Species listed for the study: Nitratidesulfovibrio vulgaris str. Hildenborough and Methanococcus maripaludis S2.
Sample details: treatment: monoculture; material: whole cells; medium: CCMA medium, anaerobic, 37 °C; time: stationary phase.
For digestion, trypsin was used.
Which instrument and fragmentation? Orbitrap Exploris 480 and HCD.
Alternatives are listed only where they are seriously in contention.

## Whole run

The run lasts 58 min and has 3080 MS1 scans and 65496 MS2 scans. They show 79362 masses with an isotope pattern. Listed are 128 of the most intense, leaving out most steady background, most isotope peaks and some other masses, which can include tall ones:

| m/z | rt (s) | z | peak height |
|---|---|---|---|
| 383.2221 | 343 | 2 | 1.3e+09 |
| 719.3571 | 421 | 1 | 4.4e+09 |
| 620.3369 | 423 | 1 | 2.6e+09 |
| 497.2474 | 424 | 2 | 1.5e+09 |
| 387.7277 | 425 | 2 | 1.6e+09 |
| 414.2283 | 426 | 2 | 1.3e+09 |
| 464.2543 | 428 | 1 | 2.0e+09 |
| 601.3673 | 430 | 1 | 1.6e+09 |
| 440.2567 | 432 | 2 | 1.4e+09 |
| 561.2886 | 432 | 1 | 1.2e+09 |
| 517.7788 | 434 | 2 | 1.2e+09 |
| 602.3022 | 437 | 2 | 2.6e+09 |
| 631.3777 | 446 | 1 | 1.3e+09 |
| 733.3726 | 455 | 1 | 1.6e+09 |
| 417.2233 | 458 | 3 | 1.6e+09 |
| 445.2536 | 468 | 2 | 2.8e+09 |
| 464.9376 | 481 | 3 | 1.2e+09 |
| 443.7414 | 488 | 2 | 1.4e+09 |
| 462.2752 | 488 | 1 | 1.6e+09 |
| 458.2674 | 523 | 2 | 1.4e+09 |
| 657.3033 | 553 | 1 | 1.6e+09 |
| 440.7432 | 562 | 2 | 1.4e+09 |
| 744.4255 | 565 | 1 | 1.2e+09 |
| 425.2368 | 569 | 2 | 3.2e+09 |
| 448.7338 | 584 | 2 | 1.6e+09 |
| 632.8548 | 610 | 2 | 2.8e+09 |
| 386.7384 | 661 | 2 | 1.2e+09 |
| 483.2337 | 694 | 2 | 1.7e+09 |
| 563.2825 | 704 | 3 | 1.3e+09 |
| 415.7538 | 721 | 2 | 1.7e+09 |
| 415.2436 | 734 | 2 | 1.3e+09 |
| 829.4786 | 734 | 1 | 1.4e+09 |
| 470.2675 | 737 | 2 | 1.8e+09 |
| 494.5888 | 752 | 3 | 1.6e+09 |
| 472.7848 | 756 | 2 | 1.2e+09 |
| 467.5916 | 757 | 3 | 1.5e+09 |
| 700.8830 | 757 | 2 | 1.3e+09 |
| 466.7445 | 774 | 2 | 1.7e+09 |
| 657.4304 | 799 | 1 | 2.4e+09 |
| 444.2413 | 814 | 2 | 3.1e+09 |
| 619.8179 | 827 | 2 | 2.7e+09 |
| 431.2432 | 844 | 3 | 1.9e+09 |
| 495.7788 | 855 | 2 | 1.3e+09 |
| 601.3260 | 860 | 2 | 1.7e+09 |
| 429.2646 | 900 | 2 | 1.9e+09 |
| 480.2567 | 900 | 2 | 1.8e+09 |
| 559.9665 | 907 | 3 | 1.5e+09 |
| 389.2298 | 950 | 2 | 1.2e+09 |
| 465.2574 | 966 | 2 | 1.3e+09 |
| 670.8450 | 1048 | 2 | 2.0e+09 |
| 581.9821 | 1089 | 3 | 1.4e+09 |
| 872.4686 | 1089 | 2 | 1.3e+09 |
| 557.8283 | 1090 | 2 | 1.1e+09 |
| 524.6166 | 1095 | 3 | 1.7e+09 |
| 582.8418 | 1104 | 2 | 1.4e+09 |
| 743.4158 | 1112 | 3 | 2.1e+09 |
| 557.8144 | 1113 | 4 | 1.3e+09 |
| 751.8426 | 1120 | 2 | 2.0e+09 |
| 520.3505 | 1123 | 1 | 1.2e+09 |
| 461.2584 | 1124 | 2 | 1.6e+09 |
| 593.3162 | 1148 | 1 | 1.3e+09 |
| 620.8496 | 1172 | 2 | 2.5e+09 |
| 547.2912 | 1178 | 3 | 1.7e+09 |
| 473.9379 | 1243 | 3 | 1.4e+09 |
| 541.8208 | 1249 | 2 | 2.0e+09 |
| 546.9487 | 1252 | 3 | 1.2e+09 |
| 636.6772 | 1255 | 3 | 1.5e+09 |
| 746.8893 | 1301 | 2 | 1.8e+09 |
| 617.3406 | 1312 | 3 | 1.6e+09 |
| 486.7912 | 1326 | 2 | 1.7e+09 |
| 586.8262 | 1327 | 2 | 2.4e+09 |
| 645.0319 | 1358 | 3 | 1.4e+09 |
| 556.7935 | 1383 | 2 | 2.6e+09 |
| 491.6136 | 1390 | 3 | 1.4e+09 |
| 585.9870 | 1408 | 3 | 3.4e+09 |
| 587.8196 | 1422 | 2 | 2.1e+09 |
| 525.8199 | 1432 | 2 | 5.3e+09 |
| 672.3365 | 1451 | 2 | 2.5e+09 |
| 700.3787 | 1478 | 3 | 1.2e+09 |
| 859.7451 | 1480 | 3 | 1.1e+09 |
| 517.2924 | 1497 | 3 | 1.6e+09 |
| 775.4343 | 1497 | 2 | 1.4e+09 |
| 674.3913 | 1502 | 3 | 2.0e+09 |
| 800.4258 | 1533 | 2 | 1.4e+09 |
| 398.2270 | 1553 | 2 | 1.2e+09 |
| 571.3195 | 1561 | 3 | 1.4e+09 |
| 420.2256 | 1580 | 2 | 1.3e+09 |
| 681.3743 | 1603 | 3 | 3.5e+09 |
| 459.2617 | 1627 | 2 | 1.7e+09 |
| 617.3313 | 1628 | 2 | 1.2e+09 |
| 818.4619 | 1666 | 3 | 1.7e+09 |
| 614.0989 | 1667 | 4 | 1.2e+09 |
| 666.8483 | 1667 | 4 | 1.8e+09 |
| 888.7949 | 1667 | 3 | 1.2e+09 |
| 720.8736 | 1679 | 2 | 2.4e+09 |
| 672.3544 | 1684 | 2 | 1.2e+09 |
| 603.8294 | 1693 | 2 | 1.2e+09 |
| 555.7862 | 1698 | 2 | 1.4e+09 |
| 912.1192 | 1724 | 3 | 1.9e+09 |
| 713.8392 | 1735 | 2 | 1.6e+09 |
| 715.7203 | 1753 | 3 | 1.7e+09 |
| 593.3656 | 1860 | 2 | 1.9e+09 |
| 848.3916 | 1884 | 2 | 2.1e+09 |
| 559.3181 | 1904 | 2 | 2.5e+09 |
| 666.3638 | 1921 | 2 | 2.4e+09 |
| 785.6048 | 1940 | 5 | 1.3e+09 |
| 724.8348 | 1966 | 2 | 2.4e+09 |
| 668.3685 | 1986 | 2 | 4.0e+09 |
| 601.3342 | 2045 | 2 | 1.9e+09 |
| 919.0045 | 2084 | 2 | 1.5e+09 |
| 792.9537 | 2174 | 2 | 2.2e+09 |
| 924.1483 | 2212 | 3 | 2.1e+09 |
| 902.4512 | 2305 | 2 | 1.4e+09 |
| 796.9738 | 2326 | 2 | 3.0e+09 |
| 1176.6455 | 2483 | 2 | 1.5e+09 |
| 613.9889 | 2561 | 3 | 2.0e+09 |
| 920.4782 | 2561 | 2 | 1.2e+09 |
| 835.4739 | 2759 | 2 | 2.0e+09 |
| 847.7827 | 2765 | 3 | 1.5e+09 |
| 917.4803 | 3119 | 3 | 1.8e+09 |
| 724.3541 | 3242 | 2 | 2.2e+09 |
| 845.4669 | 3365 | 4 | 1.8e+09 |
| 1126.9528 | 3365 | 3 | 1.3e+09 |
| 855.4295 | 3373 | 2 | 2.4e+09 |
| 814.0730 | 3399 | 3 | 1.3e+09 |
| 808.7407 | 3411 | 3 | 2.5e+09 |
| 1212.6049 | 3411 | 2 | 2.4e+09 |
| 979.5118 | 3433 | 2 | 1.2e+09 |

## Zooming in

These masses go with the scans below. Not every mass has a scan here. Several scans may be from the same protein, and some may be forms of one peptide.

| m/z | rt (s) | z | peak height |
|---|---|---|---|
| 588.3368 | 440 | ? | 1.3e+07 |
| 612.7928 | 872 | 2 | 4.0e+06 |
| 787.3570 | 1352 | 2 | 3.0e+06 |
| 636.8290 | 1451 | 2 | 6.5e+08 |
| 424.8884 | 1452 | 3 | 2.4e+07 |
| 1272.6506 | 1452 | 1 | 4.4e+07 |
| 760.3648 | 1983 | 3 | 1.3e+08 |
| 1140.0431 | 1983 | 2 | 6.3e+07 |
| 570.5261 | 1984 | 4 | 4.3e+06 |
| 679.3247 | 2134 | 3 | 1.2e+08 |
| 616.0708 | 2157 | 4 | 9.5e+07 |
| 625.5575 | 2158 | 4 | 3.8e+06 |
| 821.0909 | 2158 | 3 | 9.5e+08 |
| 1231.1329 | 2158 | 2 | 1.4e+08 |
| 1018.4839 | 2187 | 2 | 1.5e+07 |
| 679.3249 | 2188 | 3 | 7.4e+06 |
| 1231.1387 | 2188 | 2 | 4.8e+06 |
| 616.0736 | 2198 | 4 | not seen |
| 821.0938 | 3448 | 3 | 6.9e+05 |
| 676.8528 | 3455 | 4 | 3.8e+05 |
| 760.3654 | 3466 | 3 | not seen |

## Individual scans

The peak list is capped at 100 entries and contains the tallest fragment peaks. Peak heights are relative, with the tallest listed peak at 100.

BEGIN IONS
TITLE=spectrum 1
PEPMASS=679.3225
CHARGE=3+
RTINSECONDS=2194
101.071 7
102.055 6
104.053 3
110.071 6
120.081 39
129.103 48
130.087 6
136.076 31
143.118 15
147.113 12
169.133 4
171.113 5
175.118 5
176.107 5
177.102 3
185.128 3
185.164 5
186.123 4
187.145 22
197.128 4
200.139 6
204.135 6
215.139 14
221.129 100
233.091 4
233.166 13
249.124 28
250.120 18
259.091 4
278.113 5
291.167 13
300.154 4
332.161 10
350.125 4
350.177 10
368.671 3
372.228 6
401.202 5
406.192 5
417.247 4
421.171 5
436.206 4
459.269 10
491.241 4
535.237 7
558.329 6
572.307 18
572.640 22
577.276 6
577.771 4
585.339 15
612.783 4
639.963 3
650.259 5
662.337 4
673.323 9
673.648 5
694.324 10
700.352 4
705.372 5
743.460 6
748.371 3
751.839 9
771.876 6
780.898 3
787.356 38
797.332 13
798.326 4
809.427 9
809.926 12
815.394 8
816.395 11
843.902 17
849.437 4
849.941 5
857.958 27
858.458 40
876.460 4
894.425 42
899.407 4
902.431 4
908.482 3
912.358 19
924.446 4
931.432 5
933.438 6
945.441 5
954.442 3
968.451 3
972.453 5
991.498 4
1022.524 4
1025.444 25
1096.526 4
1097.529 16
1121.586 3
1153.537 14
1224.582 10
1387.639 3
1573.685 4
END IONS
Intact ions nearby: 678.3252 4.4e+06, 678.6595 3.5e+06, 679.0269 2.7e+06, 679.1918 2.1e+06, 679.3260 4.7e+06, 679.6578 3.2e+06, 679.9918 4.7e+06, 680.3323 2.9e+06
Assignments:
147.113,y1 +K
204.135,y2 +G
291.167,y3 +S
406.192,y4 +D
535.237,y5 +E
650.259,y6 +D
797.332,y7 +F
912.358,y8 +D
1025.444,y9 +L
1153.537,y10 +K
577.276,y10++
1224.582,y11 +A
612.783,y11++
1387.639,y12 +Y
694.324,y12++
751.839,y13++ +D
1573.685,y14 +A
787.356,y14++
843.902,y15++ +I
894.425,y16++ +T
249.124,b2 +TF
350.177,b3 +T
945.441,b17++
129.103,y1-H2O
130.087,y1-NH3
186.123,y2-H2O
332.161,b3-H2O
221.129,a2
673.323,p-H2O+++
673.648,p-NH3+++
185.128,int. IA
187.145,int. TI-CO
197.128,int. TI-H2O
200.139,int. AK
215.139,int. TI
300.154,int. IAD
401.202,int. TIAD
421.171,int. ADYA
102.055,imm. E
120.081,imm. F
136.076,imm. Y
ID: TFTIADYAKLDFDEDSGK
Match confidence: 99%
Competing matches: n/a
From: S-layer protein (slp, Q6M088)

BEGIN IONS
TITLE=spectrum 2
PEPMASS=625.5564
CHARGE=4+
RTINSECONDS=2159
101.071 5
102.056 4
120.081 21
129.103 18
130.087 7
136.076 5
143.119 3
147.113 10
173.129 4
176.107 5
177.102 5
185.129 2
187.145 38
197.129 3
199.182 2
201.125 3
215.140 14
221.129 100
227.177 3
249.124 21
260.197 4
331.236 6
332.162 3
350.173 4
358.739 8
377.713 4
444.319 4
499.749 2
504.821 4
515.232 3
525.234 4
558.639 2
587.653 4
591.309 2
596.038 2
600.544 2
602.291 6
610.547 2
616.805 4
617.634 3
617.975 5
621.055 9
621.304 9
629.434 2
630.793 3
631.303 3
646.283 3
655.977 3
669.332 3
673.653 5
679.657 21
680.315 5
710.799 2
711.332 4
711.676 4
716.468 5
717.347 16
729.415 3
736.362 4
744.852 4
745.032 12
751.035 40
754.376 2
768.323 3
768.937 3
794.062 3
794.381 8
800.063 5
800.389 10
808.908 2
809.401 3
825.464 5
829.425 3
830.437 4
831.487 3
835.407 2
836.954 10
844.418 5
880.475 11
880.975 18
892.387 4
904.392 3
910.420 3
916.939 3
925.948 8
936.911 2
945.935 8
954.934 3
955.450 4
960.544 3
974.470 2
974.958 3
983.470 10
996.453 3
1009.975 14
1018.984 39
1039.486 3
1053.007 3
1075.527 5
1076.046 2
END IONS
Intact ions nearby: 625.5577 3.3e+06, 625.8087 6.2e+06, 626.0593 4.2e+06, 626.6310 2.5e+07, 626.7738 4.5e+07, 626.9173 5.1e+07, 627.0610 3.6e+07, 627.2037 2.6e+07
Relative to scan 1, the neutral mass is about 463.25 Da heavier. The peaks in common include that scan's b2, b3 and y1. Moved by the same mass, divided by the ion's charge: scan 1's y10++ to 808.908 (y14++ here), y11++ to 844.418 (y15++ here), y12++ to 925.948 (y16++ here), y13++ to 983.470 (y17++ here), y14++ to 1018.984 (y18++ here).
Assignments:
147.113,y1 +K
260.197,y2 +L
331.236,y3 +A
444.319,y4 +I
629.434,y6 +GK
716.468,y7 +S
358.739,y7++
831.487,y8 +D
960.544,y9 +E
630.793,y11++ +FD(ca)
744.852,y13++ +LD
808.908,y14++ +K
844.418,y15++ +A
925.948,y16++ +Y
617.634,y16+++
983.470,y17++ +D
655.977,y17+++
1018.984,y18++ +A
679.657,y18+++
1075.527,y19++ +I
717.347,y19+++
751.035,y20+++ +T
800.063,y21+++ +F
249.124,b2 +TF
350.173,b3 +T
892.387,b15++
129.103,y1-H2O
130.087,y1-NH3
800.389,y14-NH3++
835.407,y15-H2O++
916.939,y16-H2O++
974.470,y17-H2O++
974.958,y17-NH3++
1009.975,y18-H2O++
332.162,b3-H2O
631.303,b6-H2O
794.381,b7-H2O
221.129,a2
621.055,p-H2O++++
621.304,p-NH3++++
185.129,int. IA
187.145,int. TI-CO
197.129,int. TI-H2O
215.140,int. TI
102.056,imm. E
120.081,imm. F
136.076,imm. Y
ID: TFTIADYAKLDFDEDSGKIALK + a calcium ion in place of two protons (+37.947 Da) (site open)
Match confidence: 90%
Competing matches: n/a
From: S-layer protein (slp, Q6M088)

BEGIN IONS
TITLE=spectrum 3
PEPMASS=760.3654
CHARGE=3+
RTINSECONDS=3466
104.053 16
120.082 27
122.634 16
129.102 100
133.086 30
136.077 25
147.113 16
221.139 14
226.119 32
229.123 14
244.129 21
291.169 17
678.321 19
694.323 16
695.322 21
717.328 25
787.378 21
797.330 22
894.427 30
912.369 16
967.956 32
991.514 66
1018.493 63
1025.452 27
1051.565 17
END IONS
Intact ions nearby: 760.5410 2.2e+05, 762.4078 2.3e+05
Relative to scan 1, this peptide measures about 243.13 Da heavier. Recurring here: scan 1's y1, y3, y7, y8, y9, y12++ and y16++.
Assignments:
147.113,y1 +K
291.169,y3 +SG
797.330,y7
912.369,y8 +D
1025.452,y9 +L
694.323,y12++ +YAK
894.427,y16++
967.956,y17++ +F
1018.493,y18++ +T
244.129,b2 +DK
129.102,y1-H2O
226.119,b2-H2O
120.082,imm. F
136.077,imm. Y
ID: DKTFTIADYAKLDFDEDSGK
Match confidence: 90%
Competing matches: n/a
From: S-layer protein (slp, Q6M088)

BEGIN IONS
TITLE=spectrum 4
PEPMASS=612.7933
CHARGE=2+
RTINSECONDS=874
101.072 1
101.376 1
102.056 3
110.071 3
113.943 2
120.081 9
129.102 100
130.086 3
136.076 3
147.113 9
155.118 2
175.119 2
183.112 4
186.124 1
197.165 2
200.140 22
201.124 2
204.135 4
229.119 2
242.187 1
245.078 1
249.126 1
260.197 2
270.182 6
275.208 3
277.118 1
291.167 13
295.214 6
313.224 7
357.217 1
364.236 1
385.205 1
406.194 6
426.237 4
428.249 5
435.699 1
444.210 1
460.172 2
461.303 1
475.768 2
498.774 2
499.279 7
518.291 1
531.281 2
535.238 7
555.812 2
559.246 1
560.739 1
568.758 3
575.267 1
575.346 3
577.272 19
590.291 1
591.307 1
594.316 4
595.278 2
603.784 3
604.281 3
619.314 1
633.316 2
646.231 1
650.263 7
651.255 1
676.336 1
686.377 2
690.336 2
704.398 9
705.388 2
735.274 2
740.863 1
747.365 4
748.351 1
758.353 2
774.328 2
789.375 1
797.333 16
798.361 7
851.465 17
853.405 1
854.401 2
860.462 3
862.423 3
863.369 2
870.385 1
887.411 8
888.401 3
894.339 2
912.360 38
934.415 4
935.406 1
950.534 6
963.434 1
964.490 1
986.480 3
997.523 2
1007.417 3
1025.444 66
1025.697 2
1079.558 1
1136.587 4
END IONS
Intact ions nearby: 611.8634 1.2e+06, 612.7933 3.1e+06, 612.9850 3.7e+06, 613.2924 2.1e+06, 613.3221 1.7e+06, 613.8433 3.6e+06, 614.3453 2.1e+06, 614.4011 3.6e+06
Against scan 1, the neutral mass is about 811.37 Da lighter. Shared peaks include that scan's y3, y4, y5, y6, y7, y8, y9 and y10++.
Assignments:
147.113,y1 +K
204.135,y2 +G
291.167,y3 +S
406.194,y4 +D
535.238,y5 +E
650.263,y6 +D
797.333,y7 +F
912.360,y8 +D
1025.444,y9 +L
577.272,y10++ +K
200.140,b2 +AK
313.224,b3 +L
428.249,b4 +D
934.415,b8
129.102,y1-H2O
130.086,y1-NH3
186.124,y2-H2O
568.758,y10-NH3++
183.112,b2-NH3
295.214,b3-H2O
603.784,p-H2O++
604.281,p-NH3++
201.124,int. LD-CO
229.119,int. LD
242.187,int. KL
245.078,int. DE
102.056,imm. E
120.081,imm. F
ID: AKLDFDEDSGK
Match confidence: 99%
Competing matches: n/a
From: S-layer protein (slp, Q6M088)

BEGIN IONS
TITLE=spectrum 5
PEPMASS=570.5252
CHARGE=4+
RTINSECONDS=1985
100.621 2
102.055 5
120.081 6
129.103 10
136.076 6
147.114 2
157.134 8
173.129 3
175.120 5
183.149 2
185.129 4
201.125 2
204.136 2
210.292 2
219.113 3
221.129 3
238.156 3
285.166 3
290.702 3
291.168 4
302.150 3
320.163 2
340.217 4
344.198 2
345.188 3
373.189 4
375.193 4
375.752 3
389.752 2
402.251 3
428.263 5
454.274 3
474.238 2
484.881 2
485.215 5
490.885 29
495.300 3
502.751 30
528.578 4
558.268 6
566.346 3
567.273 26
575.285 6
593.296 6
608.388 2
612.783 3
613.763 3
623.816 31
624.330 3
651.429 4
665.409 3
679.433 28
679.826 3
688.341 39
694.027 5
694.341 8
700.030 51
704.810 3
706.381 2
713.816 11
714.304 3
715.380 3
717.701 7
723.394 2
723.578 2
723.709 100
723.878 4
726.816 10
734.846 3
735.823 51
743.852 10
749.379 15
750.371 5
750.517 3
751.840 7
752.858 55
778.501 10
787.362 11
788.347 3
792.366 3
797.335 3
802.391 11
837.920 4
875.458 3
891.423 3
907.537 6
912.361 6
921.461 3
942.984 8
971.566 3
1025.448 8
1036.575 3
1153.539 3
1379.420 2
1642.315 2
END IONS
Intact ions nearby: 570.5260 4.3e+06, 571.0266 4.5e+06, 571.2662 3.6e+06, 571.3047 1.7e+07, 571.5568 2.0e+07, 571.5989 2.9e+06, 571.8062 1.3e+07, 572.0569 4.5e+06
The same neutral mass as scan 3, in a different charge state, but 25 min earlier. The peaks in common include scan 3's y1, y3, y7, y8 and y9.
Assignments:
147.114,y1 +K
204.136,y2 +G
291.168,y3 +S
797.335,y7
912.361,y8 +D
1025.448,y9 +L
1153.539,y10 +K
751.840,y13++ +DYA
787.362,y14++ +A
593.296,b5
706.381,b6 +I
129.103,y1-H2O
474.238,b4-H2O
575.285,b5-H2O
102.055,imm. E
120.081,imm. F
136.076,imm. Y
ID: DKTFTIADYAKLDFDEDSGK
Match confidence: 90%
Competing matches: n/a
From: S-layer protein (slp, Q6M088)
Probably mixed in: LAGRPIAVEELEGMEREINR/4 at m/z 571.31, with y1 175.120, b2 185.129, b6 608.388, b7 679.433, b8 778.501, b9 907.537

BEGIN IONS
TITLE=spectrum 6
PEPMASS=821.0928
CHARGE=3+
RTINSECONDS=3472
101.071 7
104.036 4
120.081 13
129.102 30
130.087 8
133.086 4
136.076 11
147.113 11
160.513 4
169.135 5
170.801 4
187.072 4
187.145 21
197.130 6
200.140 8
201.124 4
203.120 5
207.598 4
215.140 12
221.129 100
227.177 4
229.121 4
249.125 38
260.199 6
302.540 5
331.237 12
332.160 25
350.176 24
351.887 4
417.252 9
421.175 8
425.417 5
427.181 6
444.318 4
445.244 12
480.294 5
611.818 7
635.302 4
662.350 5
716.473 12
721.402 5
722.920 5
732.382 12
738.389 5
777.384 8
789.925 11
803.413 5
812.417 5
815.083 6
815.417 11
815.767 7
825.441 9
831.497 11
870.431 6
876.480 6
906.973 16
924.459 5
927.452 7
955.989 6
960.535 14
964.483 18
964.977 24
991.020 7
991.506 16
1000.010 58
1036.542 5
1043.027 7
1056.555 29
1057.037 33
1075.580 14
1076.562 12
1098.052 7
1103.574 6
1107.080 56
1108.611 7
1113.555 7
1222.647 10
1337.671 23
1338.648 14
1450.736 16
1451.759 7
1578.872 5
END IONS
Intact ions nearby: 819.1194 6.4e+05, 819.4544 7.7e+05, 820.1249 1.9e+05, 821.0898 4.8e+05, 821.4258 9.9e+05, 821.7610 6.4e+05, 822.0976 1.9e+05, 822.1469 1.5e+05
Relative to scan 2, this peptide measures about 37.94 Da lighter. Recurring here: that scan's b3, y1, y2, y3, y4, y7, y8 and y9. Shifted by that mass, divided by the ion's charge: that scan's y11++ to 611.818, y14++ to 789.925, y15++ to 825.441, y16++ to 906.973, y17++ to 964.483.
Assignments:
147.113,y1 +K
260.199,y2 +L
331.237,y3 +A
444.318,y4 +I
716.473,y7 +SGK
831.497,y8 +D
960.535,y9 +E
1075.580,y10 +D
1222.647,y11 +F
611.818,y11++
1337.671,y12 +D
1450.736,y13 +L
1578.872,y14 +K
789.925,y14++
825.441,y15++ +A
906.973,y16++ +Y
964.483,y17++ +D
1000.010,y18++ +A
1056.555,y19++ +I
1107.080,y20++ +T
738.389,y20+++
249.125,b2 +TF
350.176,b3 +T
129.102,y1-H2O
130.087,y1-NH3
955.989,y17-NH3++
991.020,y18-H2O++
991.506,y18-NH3++
1098.052,y20-H2O++
332.160,b3-H2O
445.244,b4-H2O
221.129,a2
815.083,p-H2O+++
815.417,p-NH3+++
187.072,int. AD
187.145,int. TI-CO
197.130,int. TI-H2O
200.140,int. AK
201.124,int. LD-CO
215.140,int. TI
229.121,int. LD
421.175,int. ADYA
120.081,imm. F
136.076,imm. Y
964.977,y17++ iso1
ID: TFTIADYAKLDFDEDSGKIALK
Match confidence: 99%
Competing matches: n/a
From: S-layer protein (slp, Q6M088)

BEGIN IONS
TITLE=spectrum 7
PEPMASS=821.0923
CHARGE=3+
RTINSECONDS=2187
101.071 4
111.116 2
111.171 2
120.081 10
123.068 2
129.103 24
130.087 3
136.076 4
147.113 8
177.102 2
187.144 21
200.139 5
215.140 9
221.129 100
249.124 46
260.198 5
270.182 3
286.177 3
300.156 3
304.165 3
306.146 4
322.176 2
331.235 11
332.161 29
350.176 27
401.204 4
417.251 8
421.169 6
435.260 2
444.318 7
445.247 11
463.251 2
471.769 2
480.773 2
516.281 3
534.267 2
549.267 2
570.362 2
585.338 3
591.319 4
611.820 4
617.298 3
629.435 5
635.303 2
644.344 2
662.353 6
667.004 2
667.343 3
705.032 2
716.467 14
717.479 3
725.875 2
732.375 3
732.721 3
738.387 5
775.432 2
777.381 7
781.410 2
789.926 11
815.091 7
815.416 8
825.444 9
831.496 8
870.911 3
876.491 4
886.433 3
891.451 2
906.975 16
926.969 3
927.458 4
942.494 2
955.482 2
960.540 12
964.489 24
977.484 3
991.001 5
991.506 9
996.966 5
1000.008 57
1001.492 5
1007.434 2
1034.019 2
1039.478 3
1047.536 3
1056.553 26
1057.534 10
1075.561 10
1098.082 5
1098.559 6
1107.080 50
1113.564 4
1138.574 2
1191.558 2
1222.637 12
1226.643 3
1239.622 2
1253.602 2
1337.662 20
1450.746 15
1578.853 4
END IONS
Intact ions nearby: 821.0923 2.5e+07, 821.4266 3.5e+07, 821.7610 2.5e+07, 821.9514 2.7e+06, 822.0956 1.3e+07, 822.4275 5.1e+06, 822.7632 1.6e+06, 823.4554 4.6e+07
Same precursor as scan 6, but 21 min earlier. Recurring here: scan 6's y14++, y15++, y16++, y17++, y18++, y19++, y20++ and y20+++.
Assignments:
147.113,y1 +K
260.198,y2 +L
331.235,y3 +A
444.318,y4 +I
629.435,y6 +GK
716.467,y7 +S
831.496,y8 +D
960.540,y9 +E
480.773,y9++
1075.561,y10 +D
1222.637,y11 +F
611.820,y11++
1337.662,y12 +D
1450.746,y13 +L
725.875,y13++
1578.853,y14 +K
789.926,y14++
825.444,y15++ +A
906.975,y16++ +Y
964.489,y17++ +D
1000.008,y18++ +A
1056.553,y19++ +I
1107.080,y20++ +T
738.387,y20+++
249.124,b2 +TF
350.176,b3 +T
463.251,b4 +I
1239.622,b11
129.103,y1-H2O
130.087,y1-NH3
471.769,y9-H2O++
781.410,y14-NH3++
955.482,y17-H2O++
991.001,y18-H2O++
991.506,y18-NH3++
1047.536,y19-H2O++
1098.559,y20-NH3++
332.161,b3-H2O
445.247,b4-H2O
516.281,b5-H2O
221.129,a2
322.176,a3
435.260,a4
815.091,p-H2O+++
815.416,p-NH3+++
187.144,int. TI-CO
200.139,int. AK
215.140,int. TI
286.177,int. TIA
300.156,int. IAD
401.204,int. TIAD
120.081,imm. F
136.076,imm. Y
ID: TFTIADYAKLDFDEDSGKIALK
Match confidence: 99%
Competing matches: n/a
From: S-layer protein (slp, Q6M088)
Probably mixed in: AVVFINLADDPAIER/2 at m/z 821.95, with b3 270.182, b4 417.251, y5 585.338, y8 886.433, y10 1113.564, b12 1226.643

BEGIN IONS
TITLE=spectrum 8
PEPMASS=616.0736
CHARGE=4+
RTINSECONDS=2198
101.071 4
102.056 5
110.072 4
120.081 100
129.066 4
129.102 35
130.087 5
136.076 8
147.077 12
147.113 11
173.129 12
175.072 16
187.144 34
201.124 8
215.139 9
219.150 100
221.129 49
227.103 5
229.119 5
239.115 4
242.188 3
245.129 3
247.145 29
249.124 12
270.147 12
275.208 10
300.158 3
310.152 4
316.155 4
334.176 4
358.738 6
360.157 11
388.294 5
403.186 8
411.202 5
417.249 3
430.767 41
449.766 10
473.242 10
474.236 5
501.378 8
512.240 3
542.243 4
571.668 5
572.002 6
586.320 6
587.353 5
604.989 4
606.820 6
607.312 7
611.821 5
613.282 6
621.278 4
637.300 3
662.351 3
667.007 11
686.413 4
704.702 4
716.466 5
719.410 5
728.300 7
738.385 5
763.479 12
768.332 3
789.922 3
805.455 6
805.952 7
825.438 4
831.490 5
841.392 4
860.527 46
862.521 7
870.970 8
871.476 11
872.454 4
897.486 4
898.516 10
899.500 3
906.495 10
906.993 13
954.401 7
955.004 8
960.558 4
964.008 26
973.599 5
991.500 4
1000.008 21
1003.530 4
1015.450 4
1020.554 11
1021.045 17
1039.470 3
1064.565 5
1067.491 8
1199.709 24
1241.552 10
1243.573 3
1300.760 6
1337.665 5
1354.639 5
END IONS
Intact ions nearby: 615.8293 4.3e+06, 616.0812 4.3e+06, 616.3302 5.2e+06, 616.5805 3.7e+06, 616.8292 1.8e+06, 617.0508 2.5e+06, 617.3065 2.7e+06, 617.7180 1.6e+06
Same neutral mass as scan 6, at another charge, but 21 min earlier. Recurring here: that scan's y7, y8, y11++, y12, y14++, y15++, y18++ and y20+++.
Assignments:
147.113,y1 +K
716.466,y7
358.738,y7++
831.490,y8 +D
611.821,y11++ +FDE
1337.665,y12 +D
789.922,y14++ +KL
825.438,y15++ +A
604.989,y16+++ +Y
1000.008,y18++ +AD
667.007,y18+++
704.702,y19+++ +I
738.385,y20+++ +T
249.124,b2 +TF
129.102,y1-H2O
130.087,y1-NH3
242.188,y2-H2O
991.500,y18-NH3++
221.129,a2
300.158,int. IAD
102.056,imm. E
120.081,imm. F
136.076,imm. Y
ID: TFTIADYAKLDFDEDSGKIALK
Match confidence: 99%
Competing matches: n/a
From: S-layer protein (slp, Q6M088)

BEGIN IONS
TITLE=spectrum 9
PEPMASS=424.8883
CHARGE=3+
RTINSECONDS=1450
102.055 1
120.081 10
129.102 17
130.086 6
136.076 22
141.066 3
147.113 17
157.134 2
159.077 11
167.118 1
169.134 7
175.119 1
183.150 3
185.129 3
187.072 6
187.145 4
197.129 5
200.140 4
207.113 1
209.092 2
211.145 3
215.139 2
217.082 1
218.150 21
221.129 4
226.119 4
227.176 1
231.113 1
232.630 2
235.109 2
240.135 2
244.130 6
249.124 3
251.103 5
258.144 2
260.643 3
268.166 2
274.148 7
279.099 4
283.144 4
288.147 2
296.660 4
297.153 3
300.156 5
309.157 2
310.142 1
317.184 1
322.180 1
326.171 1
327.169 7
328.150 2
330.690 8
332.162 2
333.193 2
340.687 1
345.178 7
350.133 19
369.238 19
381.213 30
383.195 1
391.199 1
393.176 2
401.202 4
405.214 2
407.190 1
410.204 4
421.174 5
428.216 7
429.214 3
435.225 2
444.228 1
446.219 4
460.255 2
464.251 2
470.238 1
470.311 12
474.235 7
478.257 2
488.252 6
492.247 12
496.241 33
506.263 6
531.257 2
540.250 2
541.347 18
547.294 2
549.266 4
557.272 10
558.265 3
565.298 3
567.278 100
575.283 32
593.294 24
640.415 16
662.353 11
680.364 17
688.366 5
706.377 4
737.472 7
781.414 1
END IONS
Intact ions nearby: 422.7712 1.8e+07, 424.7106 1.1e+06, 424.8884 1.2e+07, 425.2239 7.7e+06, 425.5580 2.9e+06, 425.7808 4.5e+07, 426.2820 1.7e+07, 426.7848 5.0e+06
Relative to scan 5, the neutral mass is about 1006.43 Da lighter. Recurring here: scan 5's b5, b6 and y1.
Assignments:
147.113,y1 +K
218.150,y2 +A
381.213,y3 +Y
496.241,y4 +D
567.278,y5 +A
680.364,y6 +I
340.687,y6++
781.414,y7 +T
244.130,b2 +DK
345.178,b3 +T
492.247,b4 +F
593.294,b5 +T
297.153,b5++
706.377,b6 +I
129.102,y1-H2O
130.086,y1-NH3
200.140,y2-H2O
549.266,y5-H2O
662.353,y6-H2O
506.263,y9-H2O++
226.119,b2-H2O
327.169,b3-H2O
328.150,b3-NH3
474.235,b4-H2O
575.283,b5-H2O
288.147,b5-H2O++
688.366,b6-H2O
317.184,a3
464.251,a4
565.298,a5
157.134,int. IA-CO
159.077,int. AD-CO
185.129,int. IA
187.072,int. AD
187.145,int. TI-CO
197.129,int. TI-H2O
207.113,int. YA-CO
215.139,int. TI
221.129,int. TF-CO
231.113,int. TF-H2O
235.109,int. YA
249.124,int. TF
251.103,int. DY-CO
279.099,int. DY
300.156,int. IAD
350.133,int. ADY
401.202,int. TIAD
421.174,int. ADYA
120.081,imm. F
136.076,imm. Y
ID: DKTFTIADYAK
Match confidence: 99%
Competing matches: n/a
From: S-layer protein (slp, Q6M088)

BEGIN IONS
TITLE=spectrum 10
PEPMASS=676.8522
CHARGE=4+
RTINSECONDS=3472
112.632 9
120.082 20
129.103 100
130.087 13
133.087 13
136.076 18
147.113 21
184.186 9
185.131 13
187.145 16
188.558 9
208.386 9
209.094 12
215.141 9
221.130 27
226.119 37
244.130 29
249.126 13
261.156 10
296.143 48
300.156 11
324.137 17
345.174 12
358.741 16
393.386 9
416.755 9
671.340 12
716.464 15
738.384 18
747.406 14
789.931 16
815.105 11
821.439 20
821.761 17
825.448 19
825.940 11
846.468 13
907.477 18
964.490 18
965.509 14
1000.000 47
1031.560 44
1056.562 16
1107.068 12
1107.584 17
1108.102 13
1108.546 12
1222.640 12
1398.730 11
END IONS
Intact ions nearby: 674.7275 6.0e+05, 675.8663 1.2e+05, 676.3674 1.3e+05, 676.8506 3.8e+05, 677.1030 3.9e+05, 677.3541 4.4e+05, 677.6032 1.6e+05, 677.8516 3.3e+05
Relative to scan 8, this peptide measures about 243.11 Da heavier. Recurring here: that scan's y1, y7, y7++, y14++, y15++, y18++ and y20+++.
Assignments:
147.113,y1 +K
716.464,y7
358.741,y7++
1222.640,y11
789.931,y14++ +KLD
825.448,y15++ +A
964.490,y17++ +DY
1000.000,y18++ +A
1056.562,y19++ +I
1107.068,y20++ +T
738.384,y20+++
244.130,b2 +DK
345.174,b3 +T
129.103,y1-H2O
130.087,y1-NH3
226.119,b2-H2O
1108.546,b10-H2O
300.156,int. IAD
120.082,imm. F
136.076,imm. Y
ID: DKTFTIADYAKLDFDEDSGKIALK
Match confidence: 90%
Competing matches: n/a
From: S-layer protein (slp, Q6M088)

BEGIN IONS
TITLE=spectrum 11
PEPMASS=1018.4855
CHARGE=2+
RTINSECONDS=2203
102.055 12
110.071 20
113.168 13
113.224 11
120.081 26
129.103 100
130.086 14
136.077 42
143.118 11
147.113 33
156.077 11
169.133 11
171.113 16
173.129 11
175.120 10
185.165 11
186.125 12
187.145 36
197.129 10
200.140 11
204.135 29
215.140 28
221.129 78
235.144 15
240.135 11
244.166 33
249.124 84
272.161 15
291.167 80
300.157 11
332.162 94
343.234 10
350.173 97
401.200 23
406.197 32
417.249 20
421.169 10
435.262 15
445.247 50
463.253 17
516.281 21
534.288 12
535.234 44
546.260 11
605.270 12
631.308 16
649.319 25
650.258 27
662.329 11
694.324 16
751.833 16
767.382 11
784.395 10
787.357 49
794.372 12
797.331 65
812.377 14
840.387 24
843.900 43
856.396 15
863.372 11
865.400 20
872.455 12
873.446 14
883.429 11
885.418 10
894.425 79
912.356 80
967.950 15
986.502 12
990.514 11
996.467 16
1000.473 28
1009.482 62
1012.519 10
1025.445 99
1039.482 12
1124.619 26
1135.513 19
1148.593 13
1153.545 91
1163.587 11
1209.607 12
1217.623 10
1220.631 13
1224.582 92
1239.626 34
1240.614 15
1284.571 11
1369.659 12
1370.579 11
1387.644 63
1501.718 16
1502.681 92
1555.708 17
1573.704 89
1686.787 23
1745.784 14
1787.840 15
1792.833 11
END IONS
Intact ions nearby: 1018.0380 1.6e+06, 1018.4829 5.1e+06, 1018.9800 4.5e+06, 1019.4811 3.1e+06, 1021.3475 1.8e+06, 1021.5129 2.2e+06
The same neutral mass as scan 1, at another charge and at about the same time. The peaks in common include that scan's y11, y12, y12++, y13++, y14, y14++, y15++ and y16++.
Assignments:
147.113,y1 +K
204.135,y2 +G
291.167,y3 +S
406.197,y4 +D
535.234,y5 +E
650.258,y6 +D
797.331,y7 +F
912.356,y8 +D
1025.445,y9 +L
1153.545,y10 +K
1224.582,y11 +A
1387.644,y12 +Y
694.324,y12++
1502.681,y13 +D
751.833,y13++
1573.704,y14 +A
787.357,y14++
1686.787,y15 +I
843.900,y15++
1787.840,y16 +T
894.425,y16++
967.950,y17++ +F
249.124,b2 +TF
350.173,b3 +T
463.253,b4 +I
534.288,b5 +A
649.319,b6 +D
812.377,b7 +Y
883.429,b8 +A
1124.619,b10 +KL
1239.626,b11 +D
1501.718,b13 +FD
1745.784,b15 +ED
129.103,y1-H2O
130.086,y1-NH3
186.125,y2-H2O
1135.513,y10-H2O
1555.708,y14-H2O
885.418,y16-H2O++
332.162,b3-H2O
445.247,b4-H2O
516.281,b5-H2O
631.308,b6-H2O
794.372,b7-H2O
865.400,b8-H2O
1369.659,b12-NH3
221.129,a2
435.262,a4
784.395,a7
1009.482,p-H2O++
187.145,int. TI-CO
197.129,int. TI-H2O
200.140,int. AK
215.140,int. TI
300.157,int. IAD
102.055,imm. E
120.081,imm. F
136.077,imm. Y
ID: TFTIADYAKLDFDEDSGK
Match confidence: 99%
Competing matches: n/a
From: S-layer protein (slp, Q6M088)

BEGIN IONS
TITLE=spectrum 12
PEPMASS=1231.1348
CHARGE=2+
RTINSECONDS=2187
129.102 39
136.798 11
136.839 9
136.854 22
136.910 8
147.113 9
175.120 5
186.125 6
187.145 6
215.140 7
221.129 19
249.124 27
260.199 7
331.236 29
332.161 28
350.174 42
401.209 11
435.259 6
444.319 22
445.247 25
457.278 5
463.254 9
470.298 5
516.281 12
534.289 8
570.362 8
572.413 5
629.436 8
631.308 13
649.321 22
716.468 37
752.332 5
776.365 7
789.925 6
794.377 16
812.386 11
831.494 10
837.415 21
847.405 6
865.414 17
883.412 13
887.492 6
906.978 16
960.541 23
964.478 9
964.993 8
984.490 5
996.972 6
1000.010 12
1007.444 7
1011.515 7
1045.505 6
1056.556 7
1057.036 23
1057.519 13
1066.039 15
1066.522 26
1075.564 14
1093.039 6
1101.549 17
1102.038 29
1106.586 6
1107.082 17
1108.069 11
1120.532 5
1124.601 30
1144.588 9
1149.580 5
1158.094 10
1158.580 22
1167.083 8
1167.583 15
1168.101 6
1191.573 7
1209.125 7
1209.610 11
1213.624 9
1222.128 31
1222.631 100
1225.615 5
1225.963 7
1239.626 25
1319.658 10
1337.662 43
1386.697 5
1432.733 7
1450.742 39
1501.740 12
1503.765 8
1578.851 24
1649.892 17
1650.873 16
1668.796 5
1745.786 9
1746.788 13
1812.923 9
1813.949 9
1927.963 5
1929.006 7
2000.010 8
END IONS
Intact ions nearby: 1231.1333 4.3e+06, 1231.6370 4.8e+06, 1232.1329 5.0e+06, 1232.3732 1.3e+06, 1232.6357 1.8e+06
The same neutral mass as scan 7, in a different charge state and at about the same time. Recurring here: scan 7's y13, y14, y14++, y16++, y17++, y18++, y19++ and y20++.
Assignments:
147.113,y1 +K
260.199,y2 +L
331.236,y3 +A
444.319,y4 +I
572.413,y5 +K
629.436,y6 +G
716.468,y7 +S
831.494,y8 +D
960.541,y9 +E
1075.564,y10 +D
1222.631,y11 +F
1337.662,y12 +D
1450.742,y13 +L
1578.851,y14 +K
789.925,y14++
1649.892,y15 +A
1812.923,y16 +Y
906.978,y16++
1927.963,y17 +D
964.478,y17++
1000.010,y18++ +A
1056.556,y19++ +I
1107.082,y20++ +T
249.124,b2 +TF
350.174,b3 +T
463.254,b4 +I
534.289,b5 +A
649.321,b6 +D
812.386,b7 +Y
883.412,b8 +A
1011.515,b9 +K
1124.601,b10 +L
1239.626,b11 +D
1386.697,b12 +F
1501.740,b13 +D
1745.786,b15 +ED
1101.549,b20++
1158.094,b21++ +L
129.102,y1-H2O
1319.658,y12-H2O
1432.733,y13-H2O
332.161,b3-H2O
445.247,b4-H2O
516.281,b5-H2O
631.308,b6-H2O
794.377,b7-H2O
865.414,b8-H2O
1106.586,b10-H2O
1057.519,b19-NH3++
1093.039,b20-NH3++
1149.580,b21-NH3++
221.129,a2
435.259,a4
1222.128,p-H2O++
186.125,int. GK
187.145,int. TI-CO
215.140,int. TI
1746.788,b15 iso1
ID: TFTIADYAKLDFDEDSGKIALK
Match confidence: 99%
Competing matches: n/a
From: S-layer protein (slp, Q6M088)

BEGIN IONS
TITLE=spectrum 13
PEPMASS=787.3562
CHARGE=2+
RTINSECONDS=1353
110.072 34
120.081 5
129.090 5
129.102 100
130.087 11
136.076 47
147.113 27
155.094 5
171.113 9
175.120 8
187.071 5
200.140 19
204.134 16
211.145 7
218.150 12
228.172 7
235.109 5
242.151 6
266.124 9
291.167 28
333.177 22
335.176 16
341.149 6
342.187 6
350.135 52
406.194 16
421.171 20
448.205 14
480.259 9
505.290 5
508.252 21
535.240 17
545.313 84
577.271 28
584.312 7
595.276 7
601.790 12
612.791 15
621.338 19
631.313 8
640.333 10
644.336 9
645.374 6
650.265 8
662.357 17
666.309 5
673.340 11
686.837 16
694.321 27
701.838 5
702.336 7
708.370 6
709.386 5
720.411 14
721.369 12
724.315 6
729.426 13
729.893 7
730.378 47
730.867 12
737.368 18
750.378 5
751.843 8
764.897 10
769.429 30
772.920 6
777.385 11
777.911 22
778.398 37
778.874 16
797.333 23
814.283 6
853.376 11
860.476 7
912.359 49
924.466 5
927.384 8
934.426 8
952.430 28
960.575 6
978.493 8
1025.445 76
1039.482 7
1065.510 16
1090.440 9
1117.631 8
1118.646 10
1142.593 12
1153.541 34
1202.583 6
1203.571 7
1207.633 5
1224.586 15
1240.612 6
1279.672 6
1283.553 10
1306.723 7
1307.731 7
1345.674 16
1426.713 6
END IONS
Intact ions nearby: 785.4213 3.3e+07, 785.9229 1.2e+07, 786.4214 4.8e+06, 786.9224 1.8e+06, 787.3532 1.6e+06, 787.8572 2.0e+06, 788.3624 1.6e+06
Compared with scan 4, the neutral mass is about 349.13 Da heavier. The peaks in common include scan 4's y3, y4, y5, y6, y7, y8, y9 and y10++. Shifted by that mass: scan 4's b3 to 662.357 (b6 here), b4 to 777.385 (b7 here), b8 to 1283.553 (b11 here).
Assignments:
147.113,y1 +K
204.134,y2 +G
291.167,y3 +S
406.194,y4 +D
535.240,y5 +E
650.265,y6 +D
797.333,y7 +F
912.359,y8 +D
1025.445,y9 +L
1153.541,y10 +K
577.271,y10++
1224.586,y11 +A
612.791,y11++
694.321,y12++ +Y
751.843,y13++ +D
187.071,b2 +AD
350.135,b3 +Y
421.171,b4 +A
662.357,b6 +KL
777.385,b7 +D
1039.482,b9 +FD
1283.553,b11 +ED
129.102,y1-H2O
130.087,y1-NH3
644.336,b6-H2O
120.081,imm. F
136.076,imm. Y
ID: ADYAKLDFDEDSGK
Match confidence: 99%
Competing matches: n/a
From: S-layer protein (slp, Q6M088)

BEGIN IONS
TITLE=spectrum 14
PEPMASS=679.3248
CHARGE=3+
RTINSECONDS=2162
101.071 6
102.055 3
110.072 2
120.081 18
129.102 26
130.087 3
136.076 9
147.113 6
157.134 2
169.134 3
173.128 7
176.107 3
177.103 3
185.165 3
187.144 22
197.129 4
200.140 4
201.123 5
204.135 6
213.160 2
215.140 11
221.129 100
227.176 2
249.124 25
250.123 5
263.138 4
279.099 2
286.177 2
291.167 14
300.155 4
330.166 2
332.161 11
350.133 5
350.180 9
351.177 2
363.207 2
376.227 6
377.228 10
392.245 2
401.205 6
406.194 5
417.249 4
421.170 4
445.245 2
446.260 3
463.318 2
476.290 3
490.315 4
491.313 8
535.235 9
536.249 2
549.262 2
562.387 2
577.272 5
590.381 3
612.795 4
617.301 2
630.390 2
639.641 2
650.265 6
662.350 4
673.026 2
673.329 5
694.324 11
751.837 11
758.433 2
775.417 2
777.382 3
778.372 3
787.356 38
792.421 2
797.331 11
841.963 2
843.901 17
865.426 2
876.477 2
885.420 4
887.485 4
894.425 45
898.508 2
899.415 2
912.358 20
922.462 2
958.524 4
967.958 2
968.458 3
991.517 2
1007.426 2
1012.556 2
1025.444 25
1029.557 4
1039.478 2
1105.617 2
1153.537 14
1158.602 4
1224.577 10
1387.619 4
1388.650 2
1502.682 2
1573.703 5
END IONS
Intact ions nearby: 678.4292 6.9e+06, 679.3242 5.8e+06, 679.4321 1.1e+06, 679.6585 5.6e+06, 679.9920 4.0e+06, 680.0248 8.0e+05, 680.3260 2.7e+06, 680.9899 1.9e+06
The same neutral mass as scan 11, in a different charge state. The peaks in common include that scan's y12++, y13, y13++, y14, y14++, y15++, y16++ and y17++.
Assignments:
147.113,y1 +K
204.135,y2 +G
291.167,y3 +S
406.194,y4 +D
535.235,y5 +E
650.265,y6 +D
797.331,y7 +F
912.358,y8 +D
1025.444,y9 +L
1153.537,y10 +K
577.272,y10++
1224.577,y11 +A
612.795,y11++
694.324,y12++ +Y
1502.682,y13 +D
751.837,y13++
1573.703,y14 +A
787.356,y14++
843.901,y15++ +I
894.425,y16++ +T
967.958,y17++ +F
249.124,b2 +TF
129.102,y1-H2O
130.087,y1-NH3
1007.426,y9-H2O
885.420,y16-H2O++
332.161,b3-H2O
445.245,b4-H2O
221.129,a2
187.144,int. TI-CO
197.129,int. TI-H2O
200.140,int. AK
215.140,int. TI
279.099,int. DY
286.177,int. TIA
300.155,int. IAD
350.133,int. ADY
401.205,int. TIAD
421.170,int. ADYA
476.290,int. YAKL
102.055,imm. E
120.081,imm. F
136.076,imm. Y
968.458,y17++ iso1
ID: TFTIADYAKLDFDEDSGK
Match confidence: 99%
Competing matches: n/a
From: S-layer protein (slp, Q6M088)

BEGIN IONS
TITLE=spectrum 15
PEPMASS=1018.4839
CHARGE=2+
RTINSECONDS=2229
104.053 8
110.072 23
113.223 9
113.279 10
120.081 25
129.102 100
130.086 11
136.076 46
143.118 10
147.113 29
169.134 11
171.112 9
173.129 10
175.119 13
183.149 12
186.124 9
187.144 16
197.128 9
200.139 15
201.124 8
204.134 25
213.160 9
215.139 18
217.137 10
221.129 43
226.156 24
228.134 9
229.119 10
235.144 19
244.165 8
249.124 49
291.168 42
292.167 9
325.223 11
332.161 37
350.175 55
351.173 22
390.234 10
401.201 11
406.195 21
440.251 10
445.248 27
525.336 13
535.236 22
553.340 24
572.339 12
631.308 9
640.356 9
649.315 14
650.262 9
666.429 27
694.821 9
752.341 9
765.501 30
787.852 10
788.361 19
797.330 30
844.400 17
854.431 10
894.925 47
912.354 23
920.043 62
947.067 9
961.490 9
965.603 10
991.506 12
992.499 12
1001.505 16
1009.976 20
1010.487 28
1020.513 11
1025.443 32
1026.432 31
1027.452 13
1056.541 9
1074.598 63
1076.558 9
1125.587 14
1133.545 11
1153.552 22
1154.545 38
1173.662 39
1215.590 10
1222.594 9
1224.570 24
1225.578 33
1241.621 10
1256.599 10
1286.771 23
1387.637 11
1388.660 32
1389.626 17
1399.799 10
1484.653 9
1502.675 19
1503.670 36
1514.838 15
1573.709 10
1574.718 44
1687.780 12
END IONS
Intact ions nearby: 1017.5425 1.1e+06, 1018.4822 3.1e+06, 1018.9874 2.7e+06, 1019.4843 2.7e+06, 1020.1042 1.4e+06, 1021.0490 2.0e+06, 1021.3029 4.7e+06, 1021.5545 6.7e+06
Same neutral mass as scan 14, at another charge. Shared peaks include scan 14's y6, y7, y8, y9, y10, y11, y13 and y14.
Assignments:
147.113,y1 +K
204.134,y2 +G
291.168,y3 +S
406.195,y4 +D
535.236,y5 +E
650.262,y6 +D
797.330,y7 +F
912.354,y8 +D
1025.443,y9 +L
1153.552,y10 +K
1224.570,y11 +A
1387.637,y12 +Y
1502.675,y13 +D
1573.709,y14 +A
249.124,b2 +TF
350.175,b3 +T
649.315,b6 +IAD
129.102,y1-H2O
130.086,y1-NH3
186.124,y2-H2O
1484.653,y13-H2O
332.161,b3-H2O
445.248,b4-H2O
631.308,b6-H2O
1222.594,b11-NH3
221.129,a2
1009.976,p-NH3++
401.201,int. TIAD
120.081,imm. F
136.076,imm. Y
1225.578,y11 iso1
ID: TFTIADYAKLDFDEDSGK
Match confidence: 99%
Competing matches: n/a
From: S-layer protein (slp, Q6M088)

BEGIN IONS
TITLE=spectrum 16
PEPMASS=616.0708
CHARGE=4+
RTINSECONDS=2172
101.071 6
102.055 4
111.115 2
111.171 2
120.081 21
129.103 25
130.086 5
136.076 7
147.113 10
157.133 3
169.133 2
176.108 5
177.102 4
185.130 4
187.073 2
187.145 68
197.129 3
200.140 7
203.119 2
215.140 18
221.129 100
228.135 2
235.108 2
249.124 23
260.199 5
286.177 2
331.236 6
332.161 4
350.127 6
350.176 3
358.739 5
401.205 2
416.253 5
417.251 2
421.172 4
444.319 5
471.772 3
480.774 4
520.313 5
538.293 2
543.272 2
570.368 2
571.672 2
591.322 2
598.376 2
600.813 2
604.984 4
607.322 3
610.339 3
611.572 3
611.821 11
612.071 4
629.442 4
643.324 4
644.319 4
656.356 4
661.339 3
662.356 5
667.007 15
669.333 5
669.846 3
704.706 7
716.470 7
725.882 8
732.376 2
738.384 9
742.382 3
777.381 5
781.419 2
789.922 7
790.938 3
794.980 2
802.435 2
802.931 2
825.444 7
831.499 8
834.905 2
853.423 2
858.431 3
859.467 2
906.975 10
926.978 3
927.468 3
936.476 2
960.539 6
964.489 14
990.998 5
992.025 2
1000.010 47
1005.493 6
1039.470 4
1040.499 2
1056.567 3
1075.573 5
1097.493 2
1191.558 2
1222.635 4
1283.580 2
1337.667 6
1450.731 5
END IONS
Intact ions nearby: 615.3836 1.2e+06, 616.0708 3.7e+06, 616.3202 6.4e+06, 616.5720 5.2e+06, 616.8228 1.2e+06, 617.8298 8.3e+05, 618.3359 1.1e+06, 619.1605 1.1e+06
Same neutral mass as scan 12, in a different charge state and at about the same time. Shared peaks include that scan's y11, y12, y13, y14++, y16++, y17++, y18++ and y19++.
Assignments:
147.113,y1 +K
260.199,y2 +L
331.236,y3 +A
444.319,y4 +I
629.442,y6 +GK
716.470,y7 +S
358.739,y7++
831.499,y8 +D
416.253,y8++
960.539,y9 +E
480.774,y9++
1075.573,y10 +D
538.293,y10++
1222.635,y11 +F
611.821,y11++
1337.667,y12 +D
669.333,y12++
1450.731,y13 +L
725.882,y13++
789.922,y14++ +K
825.444,y15++ +A
906.975,y16++ +Y
604.984,y16+++
964.489,y17++ +D
643.324,y17+++
1000.010,y18++ +A
667.007,y18+++
1056.567,y19++ +I
704.706,y19+++
738.384,y20+++ +T
249.124,b2 +TF
350.176,b3 +T
129.103,y1-H2O
130.086,y1-NH3
471.772,y9-H2O++
781.419,y14-NH3++
990.998,y18-H2O++
332.161,b3-H2O
221.129,a2
611.572,p-H2O++++
157.133,int. IA-CO
185.130,int. IA
187.073,int. AD
187.145,int. TI-CO
197.129,int. TI-H2O
200.140,int. AK
215.140,int. TI
235.108,int. YA
286.177,int. TIA
401.205,int. TIAD
421.172,int. ADYA
102.055,imm. E
120.081,imm. F
136.076,imm. Y
ID: TFTIADYAKLDFDEDSGKIALK
Match confidence: 99%
Competing matches: n/a
From: S-layer protein (slp, Q6M088)

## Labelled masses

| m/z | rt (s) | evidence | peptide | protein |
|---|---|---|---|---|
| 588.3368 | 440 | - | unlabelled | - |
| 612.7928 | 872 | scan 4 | AKLDFDEDSGK | slp |
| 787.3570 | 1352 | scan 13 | ADYAKLDFDEDSGK | slp |
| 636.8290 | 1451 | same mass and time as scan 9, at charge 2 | DKTFTIADYAK | slp |
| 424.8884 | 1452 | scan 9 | DKTFTIADYAK | slp |
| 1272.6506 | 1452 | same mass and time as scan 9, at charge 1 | DKTFTIADYAK | slp |
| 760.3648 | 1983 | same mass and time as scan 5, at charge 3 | DKTFTIADYAKLDFDEDSGK | slp |
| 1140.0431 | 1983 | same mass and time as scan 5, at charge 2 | DKTFTIADYAKLDFDEDSGK | slp |
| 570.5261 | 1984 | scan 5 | DKTFTIADYAKLDFDEDSGK | slp |
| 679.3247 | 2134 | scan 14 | TFTIADYAKLDFDEDSGK | slp |
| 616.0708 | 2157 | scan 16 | TFTIADYAKLDFDEDSGKIALK | slp |
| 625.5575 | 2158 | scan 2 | TFTIADYAKLDFDEDSGKIALK, carrying a calcium ion in place of two protons (+37.947 Da) at an undetermined site | slp |
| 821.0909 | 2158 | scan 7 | TFTIADYAKLDFDEDSGKIALK | slp |
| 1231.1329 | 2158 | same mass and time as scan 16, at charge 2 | TFTIADYAKLDFDEDSGKIALK | slp |
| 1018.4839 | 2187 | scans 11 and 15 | TFTIADYAKLDFDEDSGK | slp |
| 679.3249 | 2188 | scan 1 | TFTIADYAKLDFDEDSGK | slp |
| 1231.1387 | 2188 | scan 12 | TFTIADYAKLDFDEDSGKIALK | slp |
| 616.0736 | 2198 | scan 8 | TFTIADYAKLDFDEDSGKIALK | slp |
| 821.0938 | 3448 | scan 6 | TFTIADYAKLDFDEDSGKIALK | slp |
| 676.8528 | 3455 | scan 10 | DKTFTIADYAKLDFDEDSGKIALK | slp |
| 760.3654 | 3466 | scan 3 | DKTFTIADYAKLDFDEDSGK | slp |

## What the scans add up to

- Scans 1, 2, 3, 4, 5, 6, 7, 8, 9, 10, 11, 12, 13, 14, 15 and 16: 7 peptides of S-layer protein (slp, Q6M088). These scans cover residues 428-451 of its 575 residues.